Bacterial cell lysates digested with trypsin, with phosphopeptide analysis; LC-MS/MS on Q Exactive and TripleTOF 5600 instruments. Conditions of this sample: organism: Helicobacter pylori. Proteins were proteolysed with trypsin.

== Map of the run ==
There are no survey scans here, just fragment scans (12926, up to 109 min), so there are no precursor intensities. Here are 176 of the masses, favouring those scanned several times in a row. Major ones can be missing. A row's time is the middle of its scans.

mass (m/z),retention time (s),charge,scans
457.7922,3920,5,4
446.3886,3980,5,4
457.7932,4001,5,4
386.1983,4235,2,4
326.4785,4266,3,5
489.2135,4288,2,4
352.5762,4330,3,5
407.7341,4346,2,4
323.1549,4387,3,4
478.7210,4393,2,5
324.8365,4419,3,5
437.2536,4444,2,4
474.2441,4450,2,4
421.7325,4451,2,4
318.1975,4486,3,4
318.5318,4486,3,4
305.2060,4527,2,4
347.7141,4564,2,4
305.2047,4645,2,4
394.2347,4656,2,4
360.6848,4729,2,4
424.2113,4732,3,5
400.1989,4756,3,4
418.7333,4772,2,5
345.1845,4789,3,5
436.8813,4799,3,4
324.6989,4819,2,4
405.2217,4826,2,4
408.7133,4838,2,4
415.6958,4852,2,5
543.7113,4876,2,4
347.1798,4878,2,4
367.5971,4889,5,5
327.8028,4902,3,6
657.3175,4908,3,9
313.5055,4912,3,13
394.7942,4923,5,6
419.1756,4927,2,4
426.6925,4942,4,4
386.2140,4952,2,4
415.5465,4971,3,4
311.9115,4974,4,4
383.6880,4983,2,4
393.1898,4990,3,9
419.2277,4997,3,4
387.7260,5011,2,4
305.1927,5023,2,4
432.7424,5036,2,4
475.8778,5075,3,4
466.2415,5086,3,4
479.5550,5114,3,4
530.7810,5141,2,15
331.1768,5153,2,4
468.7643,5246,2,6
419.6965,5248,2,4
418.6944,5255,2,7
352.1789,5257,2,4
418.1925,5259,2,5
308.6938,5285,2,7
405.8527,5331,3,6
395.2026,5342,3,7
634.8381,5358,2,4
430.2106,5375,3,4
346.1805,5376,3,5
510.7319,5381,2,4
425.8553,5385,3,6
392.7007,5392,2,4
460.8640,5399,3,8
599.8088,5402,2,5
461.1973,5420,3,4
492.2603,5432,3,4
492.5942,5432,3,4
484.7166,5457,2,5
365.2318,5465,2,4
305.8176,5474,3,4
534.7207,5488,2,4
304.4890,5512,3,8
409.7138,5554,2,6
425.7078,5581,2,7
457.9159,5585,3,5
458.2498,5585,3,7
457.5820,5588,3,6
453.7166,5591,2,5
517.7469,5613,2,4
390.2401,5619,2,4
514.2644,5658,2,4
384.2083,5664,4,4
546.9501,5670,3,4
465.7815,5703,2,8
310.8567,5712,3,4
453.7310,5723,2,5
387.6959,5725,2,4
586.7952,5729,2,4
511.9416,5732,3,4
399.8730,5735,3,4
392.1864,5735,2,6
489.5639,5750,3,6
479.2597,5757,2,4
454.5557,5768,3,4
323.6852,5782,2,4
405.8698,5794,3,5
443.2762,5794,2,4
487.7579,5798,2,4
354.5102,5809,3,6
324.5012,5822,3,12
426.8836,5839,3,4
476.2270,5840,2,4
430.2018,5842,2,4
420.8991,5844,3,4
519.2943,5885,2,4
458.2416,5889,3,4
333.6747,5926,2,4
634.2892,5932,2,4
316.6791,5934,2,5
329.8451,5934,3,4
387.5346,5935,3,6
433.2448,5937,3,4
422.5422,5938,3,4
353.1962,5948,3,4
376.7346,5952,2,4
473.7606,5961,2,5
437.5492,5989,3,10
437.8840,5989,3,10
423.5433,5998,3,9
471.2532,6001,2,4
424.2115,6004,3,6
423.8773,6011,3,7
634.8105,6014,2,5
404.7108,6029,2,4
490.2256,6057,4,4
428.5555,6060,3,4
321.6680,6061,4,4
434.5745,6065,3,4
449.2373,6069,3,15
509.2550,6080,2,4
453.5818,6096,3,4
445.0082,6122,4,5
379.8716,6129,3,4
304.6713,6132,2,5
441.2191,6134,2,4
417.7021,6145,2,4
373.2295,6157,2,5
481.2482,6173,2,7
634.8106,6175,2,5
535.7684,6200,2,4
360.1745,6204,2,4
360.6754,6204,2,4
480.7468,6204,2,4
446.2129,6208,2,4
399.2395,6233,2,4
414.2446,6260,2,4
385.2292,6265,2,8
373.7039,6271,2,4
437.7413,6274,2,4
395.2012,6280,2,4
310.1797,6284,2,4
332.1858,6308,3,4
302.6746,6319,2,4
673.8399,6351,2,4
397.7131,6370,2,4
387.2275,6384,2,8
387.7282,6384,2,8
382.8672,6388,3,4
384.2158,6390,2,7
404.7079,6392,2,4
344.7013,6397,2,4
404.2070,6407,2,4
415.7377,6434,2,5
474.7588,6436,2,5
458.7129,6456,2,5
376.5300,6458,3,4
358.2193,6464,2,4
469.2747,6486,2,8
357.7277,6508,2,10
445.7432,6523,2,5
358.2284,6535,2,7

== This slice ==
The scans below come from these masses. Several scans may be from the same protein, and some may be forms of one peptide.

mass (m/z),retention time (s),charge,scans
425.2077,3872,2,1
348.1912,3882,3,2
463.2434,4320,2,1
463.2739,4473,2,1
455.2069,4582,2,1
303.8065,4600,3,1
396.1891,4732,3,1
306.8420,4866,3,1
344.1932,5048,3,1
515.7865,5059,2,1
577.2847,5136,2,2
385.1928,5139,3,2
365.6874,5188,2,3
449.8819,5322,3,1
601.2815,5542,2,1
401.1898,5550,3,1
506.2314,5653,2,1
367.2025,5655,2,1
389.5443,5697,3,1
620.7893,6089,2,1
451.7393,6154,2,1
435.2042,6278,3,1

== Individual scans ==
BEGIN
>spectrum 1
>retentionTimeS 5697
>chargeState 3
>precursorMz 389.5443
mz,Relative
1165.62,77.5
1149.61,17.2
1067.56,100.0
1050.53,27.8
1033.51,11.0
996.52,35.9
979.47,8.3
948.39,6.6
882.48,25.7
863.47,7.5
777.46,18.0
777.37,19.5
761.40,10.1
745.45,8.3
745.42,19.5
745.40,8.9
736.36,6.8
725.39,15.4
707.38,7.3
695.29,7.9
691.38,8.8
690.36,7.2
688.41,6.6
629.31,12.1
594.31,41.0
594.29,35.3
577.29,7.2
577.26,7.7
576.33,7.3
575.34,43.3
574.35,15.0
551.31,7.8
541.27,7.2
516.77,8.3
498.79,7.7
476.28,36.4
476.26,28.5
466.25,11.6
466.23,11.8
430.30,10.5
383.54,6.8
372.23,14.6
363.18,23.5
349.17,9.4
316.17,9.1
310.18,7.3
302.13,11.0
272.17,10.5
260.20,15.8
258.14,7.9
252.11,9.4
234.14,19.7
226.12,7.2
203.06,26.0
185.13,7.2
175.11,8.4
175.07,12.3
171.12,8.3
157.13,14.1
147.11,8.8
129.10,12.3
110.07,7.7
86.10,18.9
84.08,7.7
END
Ranking:
- VANHGNGSGLLK	near certain, 99%
Fragment matches:
m/z 86.10: Imm-L/I
m/z 110.07: Imm-H
m/z 171.12: b2
m/z 260.20: y2
m/z 383.54: parent-H2O+++
m/z 430.30: y4
m/z 574.35: y6
m/z 688.41: y7
m/z 745.42: y8
m/z 882.48: y9
m/z 996.52: y10
m/z 1050.53: y11-NH3
m/z 1067.56: y11

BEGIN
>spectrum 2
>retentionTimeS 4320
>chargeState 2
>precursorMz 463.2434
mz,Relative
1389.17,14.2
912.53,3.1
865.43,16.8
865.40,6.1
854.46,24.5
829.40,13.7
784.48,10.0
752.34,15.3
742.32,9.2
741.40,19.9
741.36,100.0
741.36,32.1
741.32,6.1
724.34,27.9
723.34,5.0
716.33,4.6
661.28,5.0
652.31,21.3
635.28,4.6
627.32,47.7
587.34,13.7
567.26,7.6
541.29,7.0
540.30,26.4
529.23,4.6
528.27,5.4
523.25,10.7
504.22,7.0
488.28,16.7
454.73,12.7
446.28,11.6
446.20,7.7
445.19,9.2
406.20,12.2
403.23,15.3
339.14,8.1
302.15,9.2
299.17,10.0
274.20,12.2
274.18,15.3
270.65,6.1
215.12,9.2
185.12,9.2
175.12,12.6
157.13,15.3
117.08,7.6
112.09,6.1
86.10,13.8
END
Ranking:
- ALNSHEVR	near certain, 99%
Fragment matches:
m/z 175.12: y1
m/z 270.65: y4++
m/z 274.18: y2
m/z 299.17: b3
m/z 339.14: NSH internal
m/z 403.23: y3
m/z 454.73: parent-NH3++
m/z 523.25: b5
m/z 540.30: y4
m/z 627.32: y5
m/z 635.28: b6-NH3
m/z 652.31: b6
m/z 723.34: y6-H2O
m/z 724.34: y6-NH3
m/z 741.36: y6
m/z 854.46: y7

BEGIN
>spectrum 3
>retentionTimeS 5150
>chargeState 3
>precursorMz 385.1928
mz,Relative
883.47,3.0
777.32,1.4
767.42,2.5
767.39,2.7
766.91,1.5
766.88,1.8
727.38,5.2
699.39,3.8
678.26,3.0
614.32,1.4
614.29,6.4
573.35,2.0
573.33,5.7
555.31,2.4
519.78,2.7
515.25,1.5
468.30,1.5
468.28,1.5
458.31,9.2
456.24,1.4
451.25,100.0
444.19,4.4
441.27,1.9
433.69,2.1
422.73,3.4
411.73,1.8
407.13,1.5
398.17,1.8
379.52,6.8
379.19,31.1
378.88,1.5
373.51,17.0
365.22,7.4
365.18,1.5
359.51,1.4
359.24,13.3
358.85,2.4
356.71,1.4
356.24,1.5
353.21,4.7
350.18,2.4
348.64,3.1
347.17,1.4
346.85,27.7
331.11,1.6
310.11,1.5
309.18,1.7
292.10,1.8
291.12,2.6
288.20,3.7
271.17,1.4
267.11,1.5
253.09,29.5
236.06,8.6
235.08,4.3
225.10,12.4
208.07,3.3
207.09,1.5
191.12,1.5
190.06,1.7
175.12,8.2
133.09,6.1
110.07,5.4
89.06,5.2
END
Ranking:
- DHGDRDVALR	near certain, 99%
Fragment matches:
m/z 110.07: Imm-H
m/z 175.12: y1
m/z 225.10: a2
m/z 235.08: b2-H2O
m/z 253.09: b2
m/z 271.17: y2-NH3
m/z 288.20: y2
m/z 291.12: b5++
m/z 292.10: b3-H2O
m/z 310.11: b3
m/z 346.85: y9+++
m/z 348.64: b6++
m/z 356.71: y6-NH3++
m/z 359.24: y3
m/z 365.22: y6++
m/z 379.19: parent-H2O+++
m/z 379.52: parent-NH3+++
m/z 398.17: b7++
m/z 407.13: b4-H2O
m/z 422.73: y7++
m/z 433.69: b8++
m/z 451.25: y8++
m/z 458.31: y4
m/z 519.78: y9++
m/z 573.33: y5
m/z 678.26: b6-H2O
m/z 777.32: b7-H2O
m/z 883.47: y8-H2O

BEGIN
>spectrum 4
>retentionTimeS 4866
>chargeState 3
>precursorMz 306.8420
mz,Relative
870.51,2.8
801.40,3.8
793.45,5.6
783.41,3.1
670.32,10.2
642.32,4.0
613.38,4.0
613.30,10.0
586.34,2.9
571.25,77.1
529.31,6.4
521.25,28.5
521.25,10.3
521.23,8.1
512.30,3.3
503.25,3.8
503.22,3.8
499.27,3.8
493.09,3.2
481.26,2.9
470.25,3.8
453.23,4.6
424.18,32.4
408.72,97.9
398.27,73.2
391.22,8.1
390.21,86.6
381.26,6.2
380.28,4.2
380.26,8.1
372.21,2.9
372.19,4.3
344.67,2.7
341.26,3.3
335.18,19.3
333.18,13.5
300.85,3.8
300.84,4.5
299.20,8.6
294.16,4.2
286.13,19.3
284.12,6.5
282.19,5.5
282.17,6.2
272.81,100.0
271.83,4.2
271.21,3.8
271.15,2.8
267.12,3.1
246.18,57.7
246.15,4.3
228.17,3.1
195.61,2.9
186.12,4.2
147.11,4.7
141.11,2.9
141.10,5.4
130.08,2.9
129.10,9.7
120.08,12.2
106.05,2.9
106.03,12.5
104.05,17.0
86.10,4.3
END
Ranking:
- K(cam)IVMGSAR	toss-up, 60%
- (cam)-KIVMGSAR	long shot, 25%
Localization is not certain.
Fragment matches (first sequence):
m/z 104.05: Imm-M
m/z 195.61: y4++
m/z 246.15: y2
m/z 271.21: a2
m/z 299.20: b2
m/z 300.84: parent-H2O+++
m/z 333.18: y3
m/z 372.19: y4-H2O
m/z 380.26: b3-H2O
m/z 381.26: b3-NH3
m/z 390.21: y4
m/z 398.27: b3
m/z 503.25: y5-H2O
m/z 521.25: y5
m/z 529.31: b4
m/z 586.34: b5

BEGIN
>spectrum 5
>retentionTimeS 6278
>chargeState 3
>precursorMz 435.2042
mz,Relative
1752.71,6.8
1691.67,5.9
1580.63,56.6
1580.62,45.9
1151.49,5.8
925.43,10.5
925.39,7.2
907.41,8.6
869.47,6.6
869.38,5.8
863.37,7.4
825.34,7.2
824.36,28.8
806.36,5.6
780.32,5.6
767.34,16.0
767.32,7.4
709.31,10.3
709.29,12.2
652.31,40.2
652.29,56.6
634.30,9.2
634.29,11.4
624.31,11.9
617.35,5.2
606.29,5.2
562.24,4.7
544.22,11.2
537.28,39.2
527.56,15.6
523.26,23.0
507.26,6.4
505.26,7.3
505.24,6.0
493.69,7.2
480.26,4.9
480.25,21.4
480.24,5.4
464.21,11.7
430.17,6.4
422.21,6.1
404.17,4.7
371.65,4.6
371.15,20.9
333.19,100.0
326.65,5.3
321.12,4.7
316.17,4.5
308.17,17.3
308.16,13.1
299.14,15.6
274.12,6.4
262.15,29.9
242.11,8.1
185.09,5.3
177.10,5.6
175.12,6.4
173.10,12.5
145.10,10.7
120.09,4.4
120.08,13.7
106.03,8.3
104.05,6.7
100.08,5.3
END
Ranking:
- (cam)-IHNTEDGFASR	toss-up, 45%
- IH(cam)NTEDGFASR	long shot, 30%
Localization is not certain.
Fragment matches (first sequence):
m/z 120.08: Imm-F
m/z 262.15: y2
m/z 308.17: b2
m/z 326.65: b5++
m/z 333.19: y3
m/z 404.17: b7-NH3++
m/z 422.21: b3
m/z 480.26: y4
m/z 505.26: b4-H2O
m/z 523.26: b4
m/z 537.28: y5
m/z 624.31: a5
m/z 634.29: b5-H2O
m/z 652.31: b5
m/z 767.34: b6
m/z 824.36: b7

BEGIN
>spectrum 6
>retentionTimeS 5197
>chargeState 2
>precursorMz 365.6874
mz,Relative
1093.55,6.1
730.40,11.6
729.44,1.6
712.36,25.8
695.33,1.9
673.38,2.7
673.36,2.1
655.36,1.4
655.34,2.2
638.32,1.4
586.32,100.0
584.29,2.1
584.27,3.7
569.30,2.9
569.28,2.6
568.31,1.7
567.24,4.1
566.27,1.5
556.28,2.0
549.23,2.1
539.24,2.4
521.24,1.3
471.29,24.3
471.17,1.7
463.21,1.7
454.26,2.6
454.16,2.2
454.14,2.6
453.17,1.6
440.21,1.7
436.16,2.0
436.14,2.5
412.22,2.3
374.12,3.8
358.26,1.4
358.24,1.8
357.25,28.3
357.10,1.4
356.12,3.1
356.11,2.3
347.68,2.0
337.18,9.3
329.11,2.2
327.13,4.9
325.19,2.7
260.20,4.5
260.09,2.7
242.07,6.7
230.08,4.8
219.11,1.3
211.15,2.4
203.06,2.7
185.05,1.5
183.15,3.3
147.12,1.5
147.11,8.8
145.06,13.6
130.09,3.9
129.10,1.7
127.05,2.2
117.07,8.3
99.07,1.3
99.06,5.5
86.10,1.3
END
Ranking:
- GSDNPLK	near certain, 99%
Fragment matches:
m/z 117.07: a2
m/z 127.05: b2-H2O
m/z 129.10: y1-H2O
m/z 130.09: y1-NH3
m/z 145.06: b2
m/z 147.11: y1
m/z 230.08: DN internal
m/z 242.07: b3-H2O
m/z 260.09: b3
m/z 260.20: y2
m/z 325.19: NPL internal
m/z 327.13: DNP internal
m/z 337.18: y6++
m/z 356.12: b4-H2O
m/z 357.10: b4-NH3
m/z 357.25: y3
m/z 374.12: b4
m/z 440.21: DNPL internal
m/z 453.17: b5-H2O
m/z 454.16: b5-NH3
m/z 454.26: y4-NH3
m/z 471.17: b5
m/z 471.29: y4
m/z 567.24: b6-NH3
m/z 568.31: y5-H2O
m/z 569.30: y5-NH3
m/z 584.27: b6
m/z 586.32: y5
m/z 655.34: y6-H2O
m/z 673.36: y6

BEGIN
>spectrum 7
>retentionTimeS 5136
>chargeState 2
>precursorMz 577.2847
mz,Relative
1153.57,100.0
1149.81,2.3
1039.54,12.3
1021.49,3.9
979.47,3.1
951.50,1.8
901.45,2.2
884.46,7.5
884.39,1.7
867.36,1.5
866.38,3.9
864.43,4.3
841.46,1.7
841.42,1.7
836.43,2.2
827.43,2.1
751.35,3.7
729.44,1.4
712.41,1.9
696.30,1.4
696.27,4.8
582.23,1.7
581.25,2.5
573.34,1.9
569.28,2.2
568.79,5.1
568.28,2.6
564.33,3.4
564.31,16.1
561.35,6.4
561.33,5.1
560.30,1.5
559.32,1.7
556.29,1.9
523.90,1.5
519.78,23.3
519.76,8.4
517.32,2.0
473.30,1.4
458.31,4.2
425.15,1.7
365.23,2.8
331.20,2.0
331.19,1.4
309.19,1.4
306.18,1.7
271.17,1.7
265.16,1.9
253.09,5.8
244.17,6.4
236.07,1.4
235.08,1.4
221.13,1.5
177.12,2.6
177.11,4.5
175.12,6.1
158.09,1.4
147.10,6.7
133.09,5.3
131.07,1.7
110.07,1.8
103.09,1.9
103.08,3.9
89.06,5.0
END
The same neutral mass as scan 3, in a different charge state and at about the same time. The peaks in common include scan 3's b2, y1, y4, y5, y6++ and y9++.
Ranking:
- DHGDRDVALR	near certain, 99%
Fragment matches:
m/z 110.07: Imm-H
m/z 158.09: y1-NH3
m/z 175.12: y1
m/z 235.08: b2-H2O
m/z 253.09: b2
m/z 271.17: y2-NH3
m/z 365.23: y6++
m/z 425.15: b4
m/z 458.31: y4
m/z 519.78: y9++
m/z 568.28: parent-H2O++
m/z 568.79: parent-NH3++
m/z 573.34: y5
m/z 581.25: b5
m/z 696.27: b6
m/z 712.41: y6-NH3
m/z 729.44: y6
m/z 827.43: y7-NH3
m/z 866.38: b8
m/z 884.46: y8-NH3
m/z 979.47: b9

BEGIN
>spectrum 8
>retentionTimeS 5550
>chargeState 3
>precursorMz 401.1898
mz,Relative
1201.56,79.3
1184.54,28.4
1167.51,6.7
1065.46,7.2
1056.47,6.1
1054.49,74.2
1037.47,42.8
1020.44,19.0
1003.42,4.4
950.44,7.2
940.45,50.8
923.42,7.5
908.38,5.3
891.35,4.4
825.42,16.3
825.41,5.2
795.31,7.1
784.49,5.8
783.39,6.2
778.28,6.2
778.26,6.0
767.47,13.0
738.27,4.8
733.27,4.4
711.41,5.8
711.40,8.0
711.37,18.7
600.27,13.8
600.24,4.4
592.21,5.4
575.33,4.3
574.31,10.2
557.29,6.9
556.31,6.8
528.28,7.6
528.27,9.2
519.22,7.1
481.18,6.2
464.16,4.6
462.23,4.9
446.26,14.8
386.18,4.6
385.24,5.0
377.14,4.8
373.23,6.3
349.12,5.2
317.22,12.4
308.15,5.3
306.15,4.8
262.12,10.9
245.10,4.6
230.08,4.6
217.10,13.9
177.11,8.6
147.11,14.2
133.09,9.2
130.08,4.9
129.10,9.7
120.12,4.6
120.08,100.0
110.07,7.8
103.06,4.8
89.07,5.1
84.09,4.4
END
Ranking:
- FNDNHQEGLK	near certain, 99%
Fragment matches:
m/z 110.07: Imm-H
m/z 120.08: Imm-F
m/z 129.10: y1-H2O
m/z 147.11: y1
m/z 245.10: b2-NH3
m/z 262.12: b2
m/z 317.22: y3
m/z 377.14: b3
m/z 446.26: y4
m/z 481.18: NDNH internal
m/z 519.22: b9-H2O++
m/z 556.31: y5-H2O
m/z 557.29: y5-NH3
m/z 574.31: y5
m/z 711.37: y6
m/z 825.42: y7
m/z 923.42: y8-NH3
m/z 940.45: y8
m/z 1037.47: y9-NH3
m/z 1054.49: y9
m/z 1201.56: parent

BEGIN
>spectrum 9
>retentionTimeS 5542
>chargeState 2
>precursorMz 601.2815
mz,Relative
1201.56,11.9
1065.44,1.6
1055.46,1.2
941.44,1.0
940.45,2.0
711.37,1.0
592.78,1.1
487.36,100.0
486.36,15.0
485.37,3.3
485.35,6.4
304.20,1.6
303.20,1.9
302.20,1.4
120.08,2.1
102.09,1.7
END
Ranking:
- FNDNHQEGLK	very likely, 90%
Fragment matches:
m/z 120.08: Imm-F
m/z 592.78: parent-NH3++
m/z 711.37: y6
m/z 940.45: y8
m/z 1055.46: b9
m/z 1201.56: parent

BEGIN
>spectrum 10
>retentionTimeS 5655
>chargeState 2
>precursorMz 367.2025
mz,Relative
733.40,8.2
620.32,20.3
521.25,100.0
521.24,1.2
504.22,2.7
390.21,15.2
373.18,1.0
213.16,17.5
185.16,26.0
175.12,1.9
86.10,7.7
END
Ranking:
- IVMGSAR	near certain, 99%
Fragment matches:
m/z 86.10: Imm-L/I
m/z 175.12: y1
m/z 185.16: a2
m/z 213.16: b2
m/z 373.18: y4-NH3
m/z 390.21: y4
m/z 504.22: y5-NH3
m/z 521.25: y5
m/z 620.32: y6

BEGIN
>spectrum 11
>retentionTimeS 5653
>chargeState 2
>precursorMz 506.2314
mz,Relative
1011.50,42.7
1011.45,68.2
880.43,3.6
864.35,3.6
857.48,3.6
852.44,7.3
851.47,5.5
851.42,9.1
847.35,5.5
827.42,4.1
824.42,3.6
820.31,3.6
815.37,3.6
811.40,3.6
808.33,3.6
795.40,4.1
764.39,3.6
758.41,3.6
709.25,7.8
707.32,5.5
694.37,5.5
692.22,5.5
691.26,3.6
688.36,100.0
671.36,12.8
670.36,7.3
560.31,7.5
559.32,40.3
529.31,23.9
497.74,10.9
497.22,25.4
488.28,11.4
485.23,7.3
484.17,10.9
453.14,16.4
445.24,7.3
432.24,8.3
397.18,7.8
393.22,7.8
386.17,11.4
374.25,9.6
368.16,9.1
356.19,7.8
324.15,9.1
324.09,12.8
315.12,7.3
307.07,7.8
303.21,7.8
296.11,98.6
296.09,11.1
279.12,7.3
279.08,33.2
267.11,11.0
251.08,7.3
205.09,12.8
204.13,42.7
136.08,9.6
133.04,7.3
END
Ranking:
- C(cam)YEANAVGK	very likely, 90%
Fragment matches:
m/z 133.04: a1
m/z 136.08: Imm-Y
m/z 204.13: y2
m/z 296.11: a2
m/z 356.19: ANAV internal
m/z 453.14: b3
m/z 488.28: y5
m/z 497.22: parent-H2O++
m/z 559.32: y6
m/z 670.36: y7-H2O
m/z 688.36: y7
m/z 692.22: b6-NH3
m/z 709.25: b6
m/z 808.33: b7
m/z 847.35: b8-H2O
m/z 851.42: y8
m/z 1011.45: parent

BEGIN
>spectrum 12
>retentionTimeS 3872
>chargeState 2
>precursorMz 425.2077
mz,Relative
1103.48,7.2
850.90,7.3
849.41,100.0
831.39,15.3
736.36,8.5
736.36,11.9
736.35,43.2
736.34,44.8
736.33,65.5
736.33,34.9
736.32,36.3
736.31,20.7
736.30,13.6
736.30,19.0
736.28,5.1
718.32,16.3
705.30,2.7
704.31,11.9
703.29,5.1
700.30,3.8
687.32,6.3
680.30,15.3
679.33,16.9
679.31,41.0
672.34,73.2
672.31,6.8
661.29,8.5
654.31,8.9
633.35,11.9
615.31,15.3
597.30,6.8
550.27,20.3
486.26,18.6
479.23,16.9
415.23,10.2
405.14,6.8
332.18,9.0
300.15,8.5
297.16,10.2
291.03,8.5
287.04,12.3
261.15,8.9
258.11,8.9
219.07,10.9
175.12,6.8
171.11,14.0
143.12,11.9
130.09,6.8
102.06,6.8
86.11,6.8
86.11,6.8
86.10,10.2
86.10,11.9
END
Ranking:
- LGEAM(ox)ANK	near certain, 99%
Fragment matches:
m/z 86.10: Imm-L/I
m/z 130.09: y1-NH3
m/z 143.12: a2
m/z 171.11: b2
m/z 258.11: GEA internal
m/z 261.15: y2
m/z 300.15: b3
m/z 405.14: GEAM(ox) internal
m/z 415.23: y4-CH4SO
m/z 479.23: y4
m/z 550.27: y5
m/z 615.31: y6-CH4SO
m/z 661.29: y6-H2O
m/z 679.31: y6
m/z 718.32: y7-H2O
m/z 736.33: y7
m/z 849.41: parent

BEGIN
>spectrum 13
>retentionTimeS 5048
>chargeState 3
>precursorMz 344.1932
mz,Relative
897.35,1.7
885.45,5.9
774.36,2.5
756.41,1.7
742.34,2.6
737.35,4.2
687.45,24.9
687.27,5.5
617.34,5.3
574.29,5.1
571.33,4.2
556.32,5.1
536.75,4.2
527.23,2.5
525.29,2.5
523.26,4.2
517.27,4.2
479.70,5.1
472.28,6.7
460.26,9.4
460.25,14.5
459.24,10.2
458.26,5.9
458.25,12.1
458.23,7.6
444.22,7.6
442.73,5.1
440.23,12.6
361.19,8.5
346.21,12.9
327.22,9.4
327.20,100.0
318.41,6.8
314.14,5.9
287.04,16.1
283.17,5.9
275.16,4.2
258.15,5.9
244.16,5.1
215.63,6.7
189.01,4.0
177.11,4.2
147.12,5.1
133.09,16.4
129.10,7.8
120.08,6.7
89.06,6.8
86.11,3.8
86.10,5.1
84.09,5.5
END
Ranking:
- KMTPLNAQK	near certain, 98%
Fragment matches:
m/z 86.10: Imm-L/I
m/z 129.10: y1-H2O
m/z 147.12: y1
m/z 314.14: NAQ internal
m/z 346.21: y3
m/z 361.19: b3
m/z 440.23: b4-H2O
m/z 442.73: b8++
m/z 458.25: b4
m/z 460.25: y4
m/z 571.33: b5
m/z 756.41: b7
m/z 885.45: y8-NH3

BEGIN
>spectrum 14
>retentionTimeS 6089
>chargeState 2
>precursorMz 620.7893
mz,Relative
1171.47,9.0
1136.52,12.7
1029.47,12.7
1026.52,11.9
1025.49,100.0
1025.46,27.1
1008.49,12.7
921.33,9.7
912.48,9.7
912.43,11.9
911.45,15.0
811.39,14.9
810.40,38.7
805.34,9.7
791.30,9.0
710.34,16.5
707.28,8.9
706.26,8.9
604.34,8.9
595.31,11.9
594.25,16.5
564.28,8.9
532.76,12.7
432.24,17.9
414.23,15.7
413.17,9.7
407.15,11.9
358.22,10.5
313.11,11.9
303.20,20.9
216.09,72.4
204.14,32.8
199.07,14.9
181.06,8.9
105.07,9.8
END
Ranking:
- SQNTTNYEVGK	near certain, 99%
Fragment matches:
m/z 199.07: b2-NH3
m/z 204.14: y2
m/z 216.09: b2
m/z 303.20: y3
m/z 407.15: NYE internal
m/z 414.23: y4-H2O
m/z 432.24: y4
m/z 595.31: y5
m/z 810.40: y7
m/z 911.45: y8
m/z 1025.49: y9
m/z 1136.52: y10-NH3

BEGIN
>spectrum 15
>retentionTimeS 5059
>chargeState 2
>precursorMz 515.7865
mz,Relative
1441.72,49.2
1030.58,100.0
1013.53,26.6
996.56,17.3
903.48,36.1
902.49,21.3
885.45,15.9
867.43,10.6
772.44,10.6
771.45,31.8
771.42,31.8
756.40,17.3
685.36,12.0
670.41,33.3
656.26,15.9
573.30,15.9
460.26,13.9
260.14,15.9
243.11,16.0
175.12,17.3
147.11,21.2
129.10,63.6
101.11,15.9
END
Same neutral mass as scan 13, at another charge and at about the same time. Recurring here: scan 13's b7, y1 and y4.
Ranking:
- KMTPLNAQK	near certain, 99%
Fragment matches:
m/z 147.11: y1
m/z 260.14: b2
m/z 460.26: y4
m/z 685.36: b6
m/z 756.40: b7
m/z 867.43: b8-NH3
m/z 885.45: y8-NH3
m/z 902.49: y8

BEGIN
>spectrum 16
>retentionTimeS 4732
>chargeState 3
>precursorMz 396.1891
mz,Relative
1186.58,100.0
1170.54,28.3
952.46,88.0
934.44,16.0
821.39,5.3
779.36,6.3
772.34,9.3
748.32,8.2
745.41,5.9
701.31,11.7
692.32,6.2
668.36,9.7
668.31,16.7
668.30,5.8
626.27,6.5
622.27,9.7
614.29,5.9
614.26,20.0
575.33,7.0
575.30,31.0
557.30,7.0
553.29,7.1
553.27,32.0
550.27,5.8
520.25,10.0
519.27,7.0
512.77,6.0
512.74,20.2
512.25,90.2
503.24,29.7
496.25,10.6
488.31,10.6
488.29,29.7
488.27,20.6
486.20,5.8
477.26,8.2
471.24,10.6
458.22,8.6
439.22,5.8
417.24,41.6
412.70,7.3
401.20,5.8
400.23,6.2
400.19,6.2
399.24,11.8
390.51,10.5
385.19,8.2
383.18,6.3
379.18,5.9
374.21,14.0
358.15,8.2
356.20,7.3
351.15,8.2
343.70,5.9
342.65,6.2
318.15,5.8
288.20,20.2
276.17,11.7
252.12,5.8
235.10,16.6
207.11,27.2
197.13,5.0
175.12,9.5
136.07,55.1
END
Ranking:
- YAQRN(deam)GGYTR	near certain, 99%
Fragment matches:
m/z 136.07: Imm-Y
m/z 175.12: y1
m/z 207.11: a2
m/z 235.10: b2
m/z 276.17: y2
m/z 356.20: AQR internal
m/z 390.51: parent-NH3+++
m/z 412.70: y7++
m/z 496.25: y4
m/z 503.24: y9-H2O++
m/z 512.25: y9++
m/z 519.27: b4
m/z 553.27: y5
m/z 668.30: y6
m/z 748.32: b7
m/z 934.44: y8-H2O
m/z 952.46: y8

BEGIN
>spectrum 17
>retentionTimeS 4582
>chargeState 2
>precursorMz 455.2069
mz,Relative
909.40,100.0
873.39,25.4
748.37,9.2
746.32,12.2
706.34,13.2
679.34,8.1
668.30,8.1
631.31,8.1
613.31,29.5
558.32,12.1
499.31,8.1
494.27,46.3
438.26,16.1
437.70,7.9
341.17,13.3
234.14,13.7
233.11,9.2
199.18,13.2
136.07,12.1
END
Ranking:
- YDHPYSK	very likely, 95%
Fragment matches:
m/z 136.07: Imm-Y
m/z 234.14: y2
m/z 494.27: y4
m/z 613.31: y5-H2O
m/z 631.31: y5

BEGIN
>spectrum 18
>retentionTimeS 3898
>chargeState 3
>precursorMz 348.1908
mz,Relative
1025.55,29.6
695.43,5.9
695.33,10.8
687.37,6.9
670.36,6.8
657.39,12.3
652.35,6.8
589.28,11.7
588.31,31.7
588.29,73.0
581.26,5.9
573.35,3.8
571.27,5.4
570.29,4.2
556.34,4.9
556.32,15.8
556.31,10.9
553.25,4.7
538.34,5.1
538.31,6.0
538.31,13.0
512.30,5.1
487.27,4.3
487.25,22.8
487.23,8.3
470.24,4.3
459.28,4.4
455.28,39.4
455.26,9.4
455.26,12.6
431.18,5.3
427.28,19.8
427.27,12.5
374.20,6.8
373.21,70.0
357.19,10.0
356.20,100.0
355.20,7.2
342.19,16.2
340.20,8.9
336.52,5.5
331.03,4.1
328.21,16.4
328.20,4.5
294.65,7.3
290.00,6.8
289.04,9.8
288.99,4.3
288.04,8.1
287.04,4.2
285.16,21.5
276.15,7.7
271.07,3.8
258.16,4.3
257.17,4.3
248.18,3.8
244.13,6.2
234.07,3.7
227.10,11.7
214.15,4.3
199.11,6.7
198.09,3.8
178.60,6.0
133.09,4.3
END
Ranking:
- RQAVTNPEK	near certain, 99%
Fragment matches:
m/z 178.60: b3++
m/z 199.11: PE-CO internal
m/z 227.10: PE internal
m/z 244.13: y4++
m/z 257.17: a2
m/z 285.16: b2
m/z 294.65: y5++
m/z 328.21: a3
m/z 342.19: parent-H2O+++
m/z 355.20: y3-H2O
m/z 356.20: b3
m/z 373.21: y3
m/z 427.28: a4
m/z 455.28: b4
m/z 487.25: y4
m/z 538.31: b5-H2O
m/z 556.32: b5
m/z 570.29: y5-H2O
m/z 571.27: y5-NH3
m/z 588.29: y5
m/z 652.35: b6-H2O
m/z 670.36: b6
m/z 687.37: y6

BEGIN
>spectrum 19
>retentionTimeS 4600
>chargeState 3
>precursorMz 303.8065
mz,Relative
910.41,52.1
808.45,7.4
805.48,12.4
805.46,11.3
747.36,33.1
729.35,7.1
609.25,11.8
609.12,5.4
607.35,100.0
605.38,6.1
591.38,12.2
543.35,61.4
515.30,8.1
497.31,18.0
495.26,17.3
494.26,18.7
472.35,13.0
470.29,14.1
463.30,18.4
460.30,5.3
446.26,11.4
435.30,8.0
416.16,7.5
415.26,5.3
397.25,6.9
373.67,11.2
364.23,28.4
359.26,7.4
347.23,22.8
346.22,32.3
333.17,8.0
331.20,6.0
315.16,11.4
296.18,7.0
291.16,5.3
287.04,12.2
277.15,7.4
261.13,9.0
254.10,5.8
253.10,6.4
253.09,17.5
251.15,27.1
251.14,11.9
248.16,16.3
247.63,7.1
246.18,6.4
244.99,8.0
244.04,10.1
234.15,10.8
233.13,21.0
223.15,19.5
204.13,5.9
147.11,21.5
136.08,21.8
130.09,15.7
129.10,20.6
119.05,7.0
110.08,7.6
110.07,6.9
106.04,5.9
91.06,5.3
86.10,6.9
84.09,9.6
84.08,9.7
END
Ranking:
- YDHPYSK	very likely, 85%
Fragment matches:
m/z 84.08: Imm-K-NH3
m/z 110.07: Imm-H
m/z 129.10: y1-H2O
m/z 136.08: Imm-Y
m/z 147.11: y1
m/z 234.15: y2
m/z 247.63: y4++
m/z 373.67: y6++
m/z 416.16: b3
m/z 494.26: y4

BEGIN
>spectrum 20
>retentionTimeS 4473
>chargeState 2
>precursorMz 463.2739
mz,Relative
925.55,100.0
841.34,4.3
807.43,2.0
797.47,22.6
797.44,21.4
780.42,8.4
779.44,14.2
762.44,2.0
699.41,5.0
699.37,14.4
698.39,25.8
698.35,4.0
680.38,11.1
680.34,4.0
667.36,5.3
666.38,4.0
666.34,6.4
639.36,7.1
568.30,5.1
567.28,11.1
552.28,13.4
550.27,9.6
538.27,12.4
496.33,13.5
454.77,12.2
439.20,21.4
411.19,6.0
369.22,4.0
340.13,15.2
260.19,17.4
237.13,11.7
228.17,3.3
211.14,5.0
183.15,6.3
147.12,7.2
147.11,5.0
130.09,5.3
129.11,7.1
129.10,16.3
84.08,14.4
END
Ranking:
- KVSDHVLK	near certain, 99%
Fragment matches:
m/z 129.10: y1-H2O
m/z 130.09: y1-NH3
m/z 228.17: b2
m/z 260.19: y2
m/z 439.20: VSDH internal
m/z 454.77: parent-NH3++
m/z 496.33: y4
m/z 550.27: b5-NH3
m/z 567.28: b5
m/z 680.38: y6-H2O
m/z 698.39: y6
m/z 779.44: b7
m/z 780.42: y7-NH3
m/z 797.44: y7
m/z 925.55: parent

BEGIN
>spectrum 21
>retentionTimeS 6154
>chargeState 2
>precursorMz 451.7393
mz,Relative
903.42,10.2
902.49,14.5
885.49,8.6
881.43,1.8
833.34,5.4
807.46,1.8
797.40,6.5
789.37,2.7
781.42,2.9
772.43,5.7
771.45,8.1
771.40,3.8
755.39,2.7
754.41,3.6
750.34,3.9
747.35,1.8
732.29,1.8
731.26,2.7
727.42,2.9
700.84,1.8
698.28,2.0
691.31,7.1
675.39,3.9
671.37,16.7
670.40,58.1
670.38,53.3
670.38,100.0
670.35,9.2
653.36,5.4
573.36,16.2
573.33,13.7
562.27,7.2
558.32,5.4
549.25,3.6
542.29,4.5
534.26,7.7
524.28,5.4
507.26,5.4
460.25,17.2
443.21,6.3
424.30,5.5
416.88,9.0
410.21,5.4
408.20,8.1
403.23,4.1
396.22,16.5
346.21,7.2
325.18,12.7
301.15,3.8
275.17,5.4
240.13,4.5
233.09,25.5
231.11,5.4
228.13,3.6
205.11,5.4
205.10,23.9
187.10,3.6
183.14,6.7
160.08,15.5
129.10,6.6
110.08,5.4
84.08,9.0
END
Compared with scan 13, this peptide measures about 128.09 Da lighter. Shared peaks include scan 13's y3 and y4. Shifted by that mass: scan 13's b3 to 233.09 (b2 here).
Ranking:
- MTPLNAQK	near certain, 99%
Fragment matches:
m/z 129.10: y1-H2O
m/z 205.10: a2
m/z 233.09: b2
m/z 275.17: y2
m/z 325.18: PLN internal
m/z 346.21: y3
m/z 396.22: PLNA internal
m/z 460.25: y4
m/z 524.28: PLNAQ internal
m/z 573.33: y5
m/z 653.36: y6-NH3
m/z 670.38: y6

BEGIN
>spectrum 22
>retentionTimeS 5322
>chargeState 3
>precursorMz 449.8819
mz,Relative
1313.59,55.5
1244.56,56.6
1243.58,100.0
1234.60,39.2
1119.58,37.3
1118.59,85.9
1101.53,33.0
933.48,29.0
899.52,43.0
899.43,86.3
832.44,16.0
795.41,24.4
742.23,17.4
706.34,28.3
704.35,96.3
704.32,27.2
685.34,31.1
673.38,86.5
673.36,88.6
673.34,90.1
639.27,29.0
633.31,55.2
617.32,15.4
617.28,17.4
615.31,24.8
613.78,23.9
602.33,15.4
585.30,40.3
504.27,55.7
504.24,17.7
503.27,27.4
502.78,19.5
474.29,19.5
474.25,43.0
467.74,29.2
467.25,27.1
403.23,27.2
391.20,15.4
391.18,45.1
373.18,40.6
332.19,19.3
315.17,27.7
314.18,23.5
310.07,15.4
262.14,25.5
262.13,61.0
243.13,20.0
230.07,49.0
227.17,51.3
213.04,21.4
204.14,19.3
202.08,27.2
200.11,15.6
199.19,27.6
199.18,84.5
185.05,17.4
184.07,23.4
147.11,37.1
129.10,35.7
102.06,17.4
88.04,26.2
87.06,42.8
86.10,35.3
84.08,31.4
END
Ranking:
- NDNATKAELEDK	near certain, 99%
Fragment matches:
m/z 84.08: Imm-K-NH3
m/z 86.10: Imm-L/I
m/z 102.06: Imm-E
m/z 129.10: y1-H2O
m/z 147.11: y1
m/z 202.08: a2
m/z 230.07: b2
m/z 262.14: y2
m/z 373.18: y3-H2O
m/z 391.18: y3
m/z 467.25: y8++
m/z 504.27: y4
m/z 615.31: y5-H2O
m/z 633.31: y5
m/z 704.35: y6
m/z 832.44: y7
m/z 933.48: y8
m/z 1101.53: y10-NH3

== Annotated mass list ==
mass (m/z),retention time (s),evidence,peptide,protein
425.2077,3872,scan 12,LGEAM(ox)ANK,dnaK
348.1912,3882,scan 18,RQAVTNPEK,dnaK
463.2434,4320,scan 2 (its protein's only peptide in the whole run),ALNSHEVR,a variant or close relative of nadC (rests on one peptide)
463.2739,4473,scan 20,KVSDHVLK,Outer membrane protein (A0AAD1G3P7)
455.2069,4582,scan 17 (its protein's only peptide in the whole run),YDHPYSK,nuoN (rests on one peptide)
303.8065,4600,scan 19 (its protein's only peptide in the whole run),YDHPYSK,nuoN (rests on one peptide)
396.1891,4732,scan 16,YAQRN(deam)GGYTR,rplQ
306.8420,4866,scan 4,K(cam)IVMGSAR (site uncertain),rplK
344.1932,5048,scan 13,KMTPLNAQK,truD
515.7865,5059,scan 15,KMTPLNAQK,truD
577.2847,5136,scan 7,DHGDRDVALR,hisS
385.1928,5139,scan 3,DHGDRDVALR,hisS
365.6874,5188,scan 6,GSDNPLK,rplK
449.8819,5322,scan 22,NDNATKAELEDK,dnaK
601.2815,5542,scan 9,FNDNHQEGLK,truD
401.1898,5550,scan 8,FNDNHQEGLK,truD
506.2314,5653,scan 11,C(cam)YEANAVGK,radA
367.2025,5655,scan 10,IVMGSAR,rplK
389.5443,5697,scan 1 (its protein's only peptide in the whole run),VANHGNGSGLLK,dus (rests on one peptide)
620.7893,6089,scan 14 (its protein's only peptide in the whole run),SQNTTNYEVGK,Flagellar M-ring protein (A0A2A6XDU5) (rests on one peptide)
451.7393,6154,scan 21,MTPLNAQK,truD
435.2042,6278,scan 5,(cam)-IHNTEDGFASR (only a guess),"Urease accessory protein UreD (A0A7K1NZ25), if the peptide is right"

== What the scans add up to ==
- Scans 4, 6 and 10: 3 peptides of Large ribosomal subunit protein uL11 (rplK, P66052). These scans cover residues 88-94 and 126-133 of its 141 residues.
- Scans 8, 9, 13, 15 and 21: 3 peptides of tRNA pseudouridine synthase D (truD, A0ABD7CD55). These scans cover residues 140-148 and 173-182 of its 381 residues.
- Scans 12, 18 and 22: 3 peptides of Chaperone protein DnaK (dnaK, P55994). These scans cover residues 56-64, 572-583 and 594-601 of its 620 residues.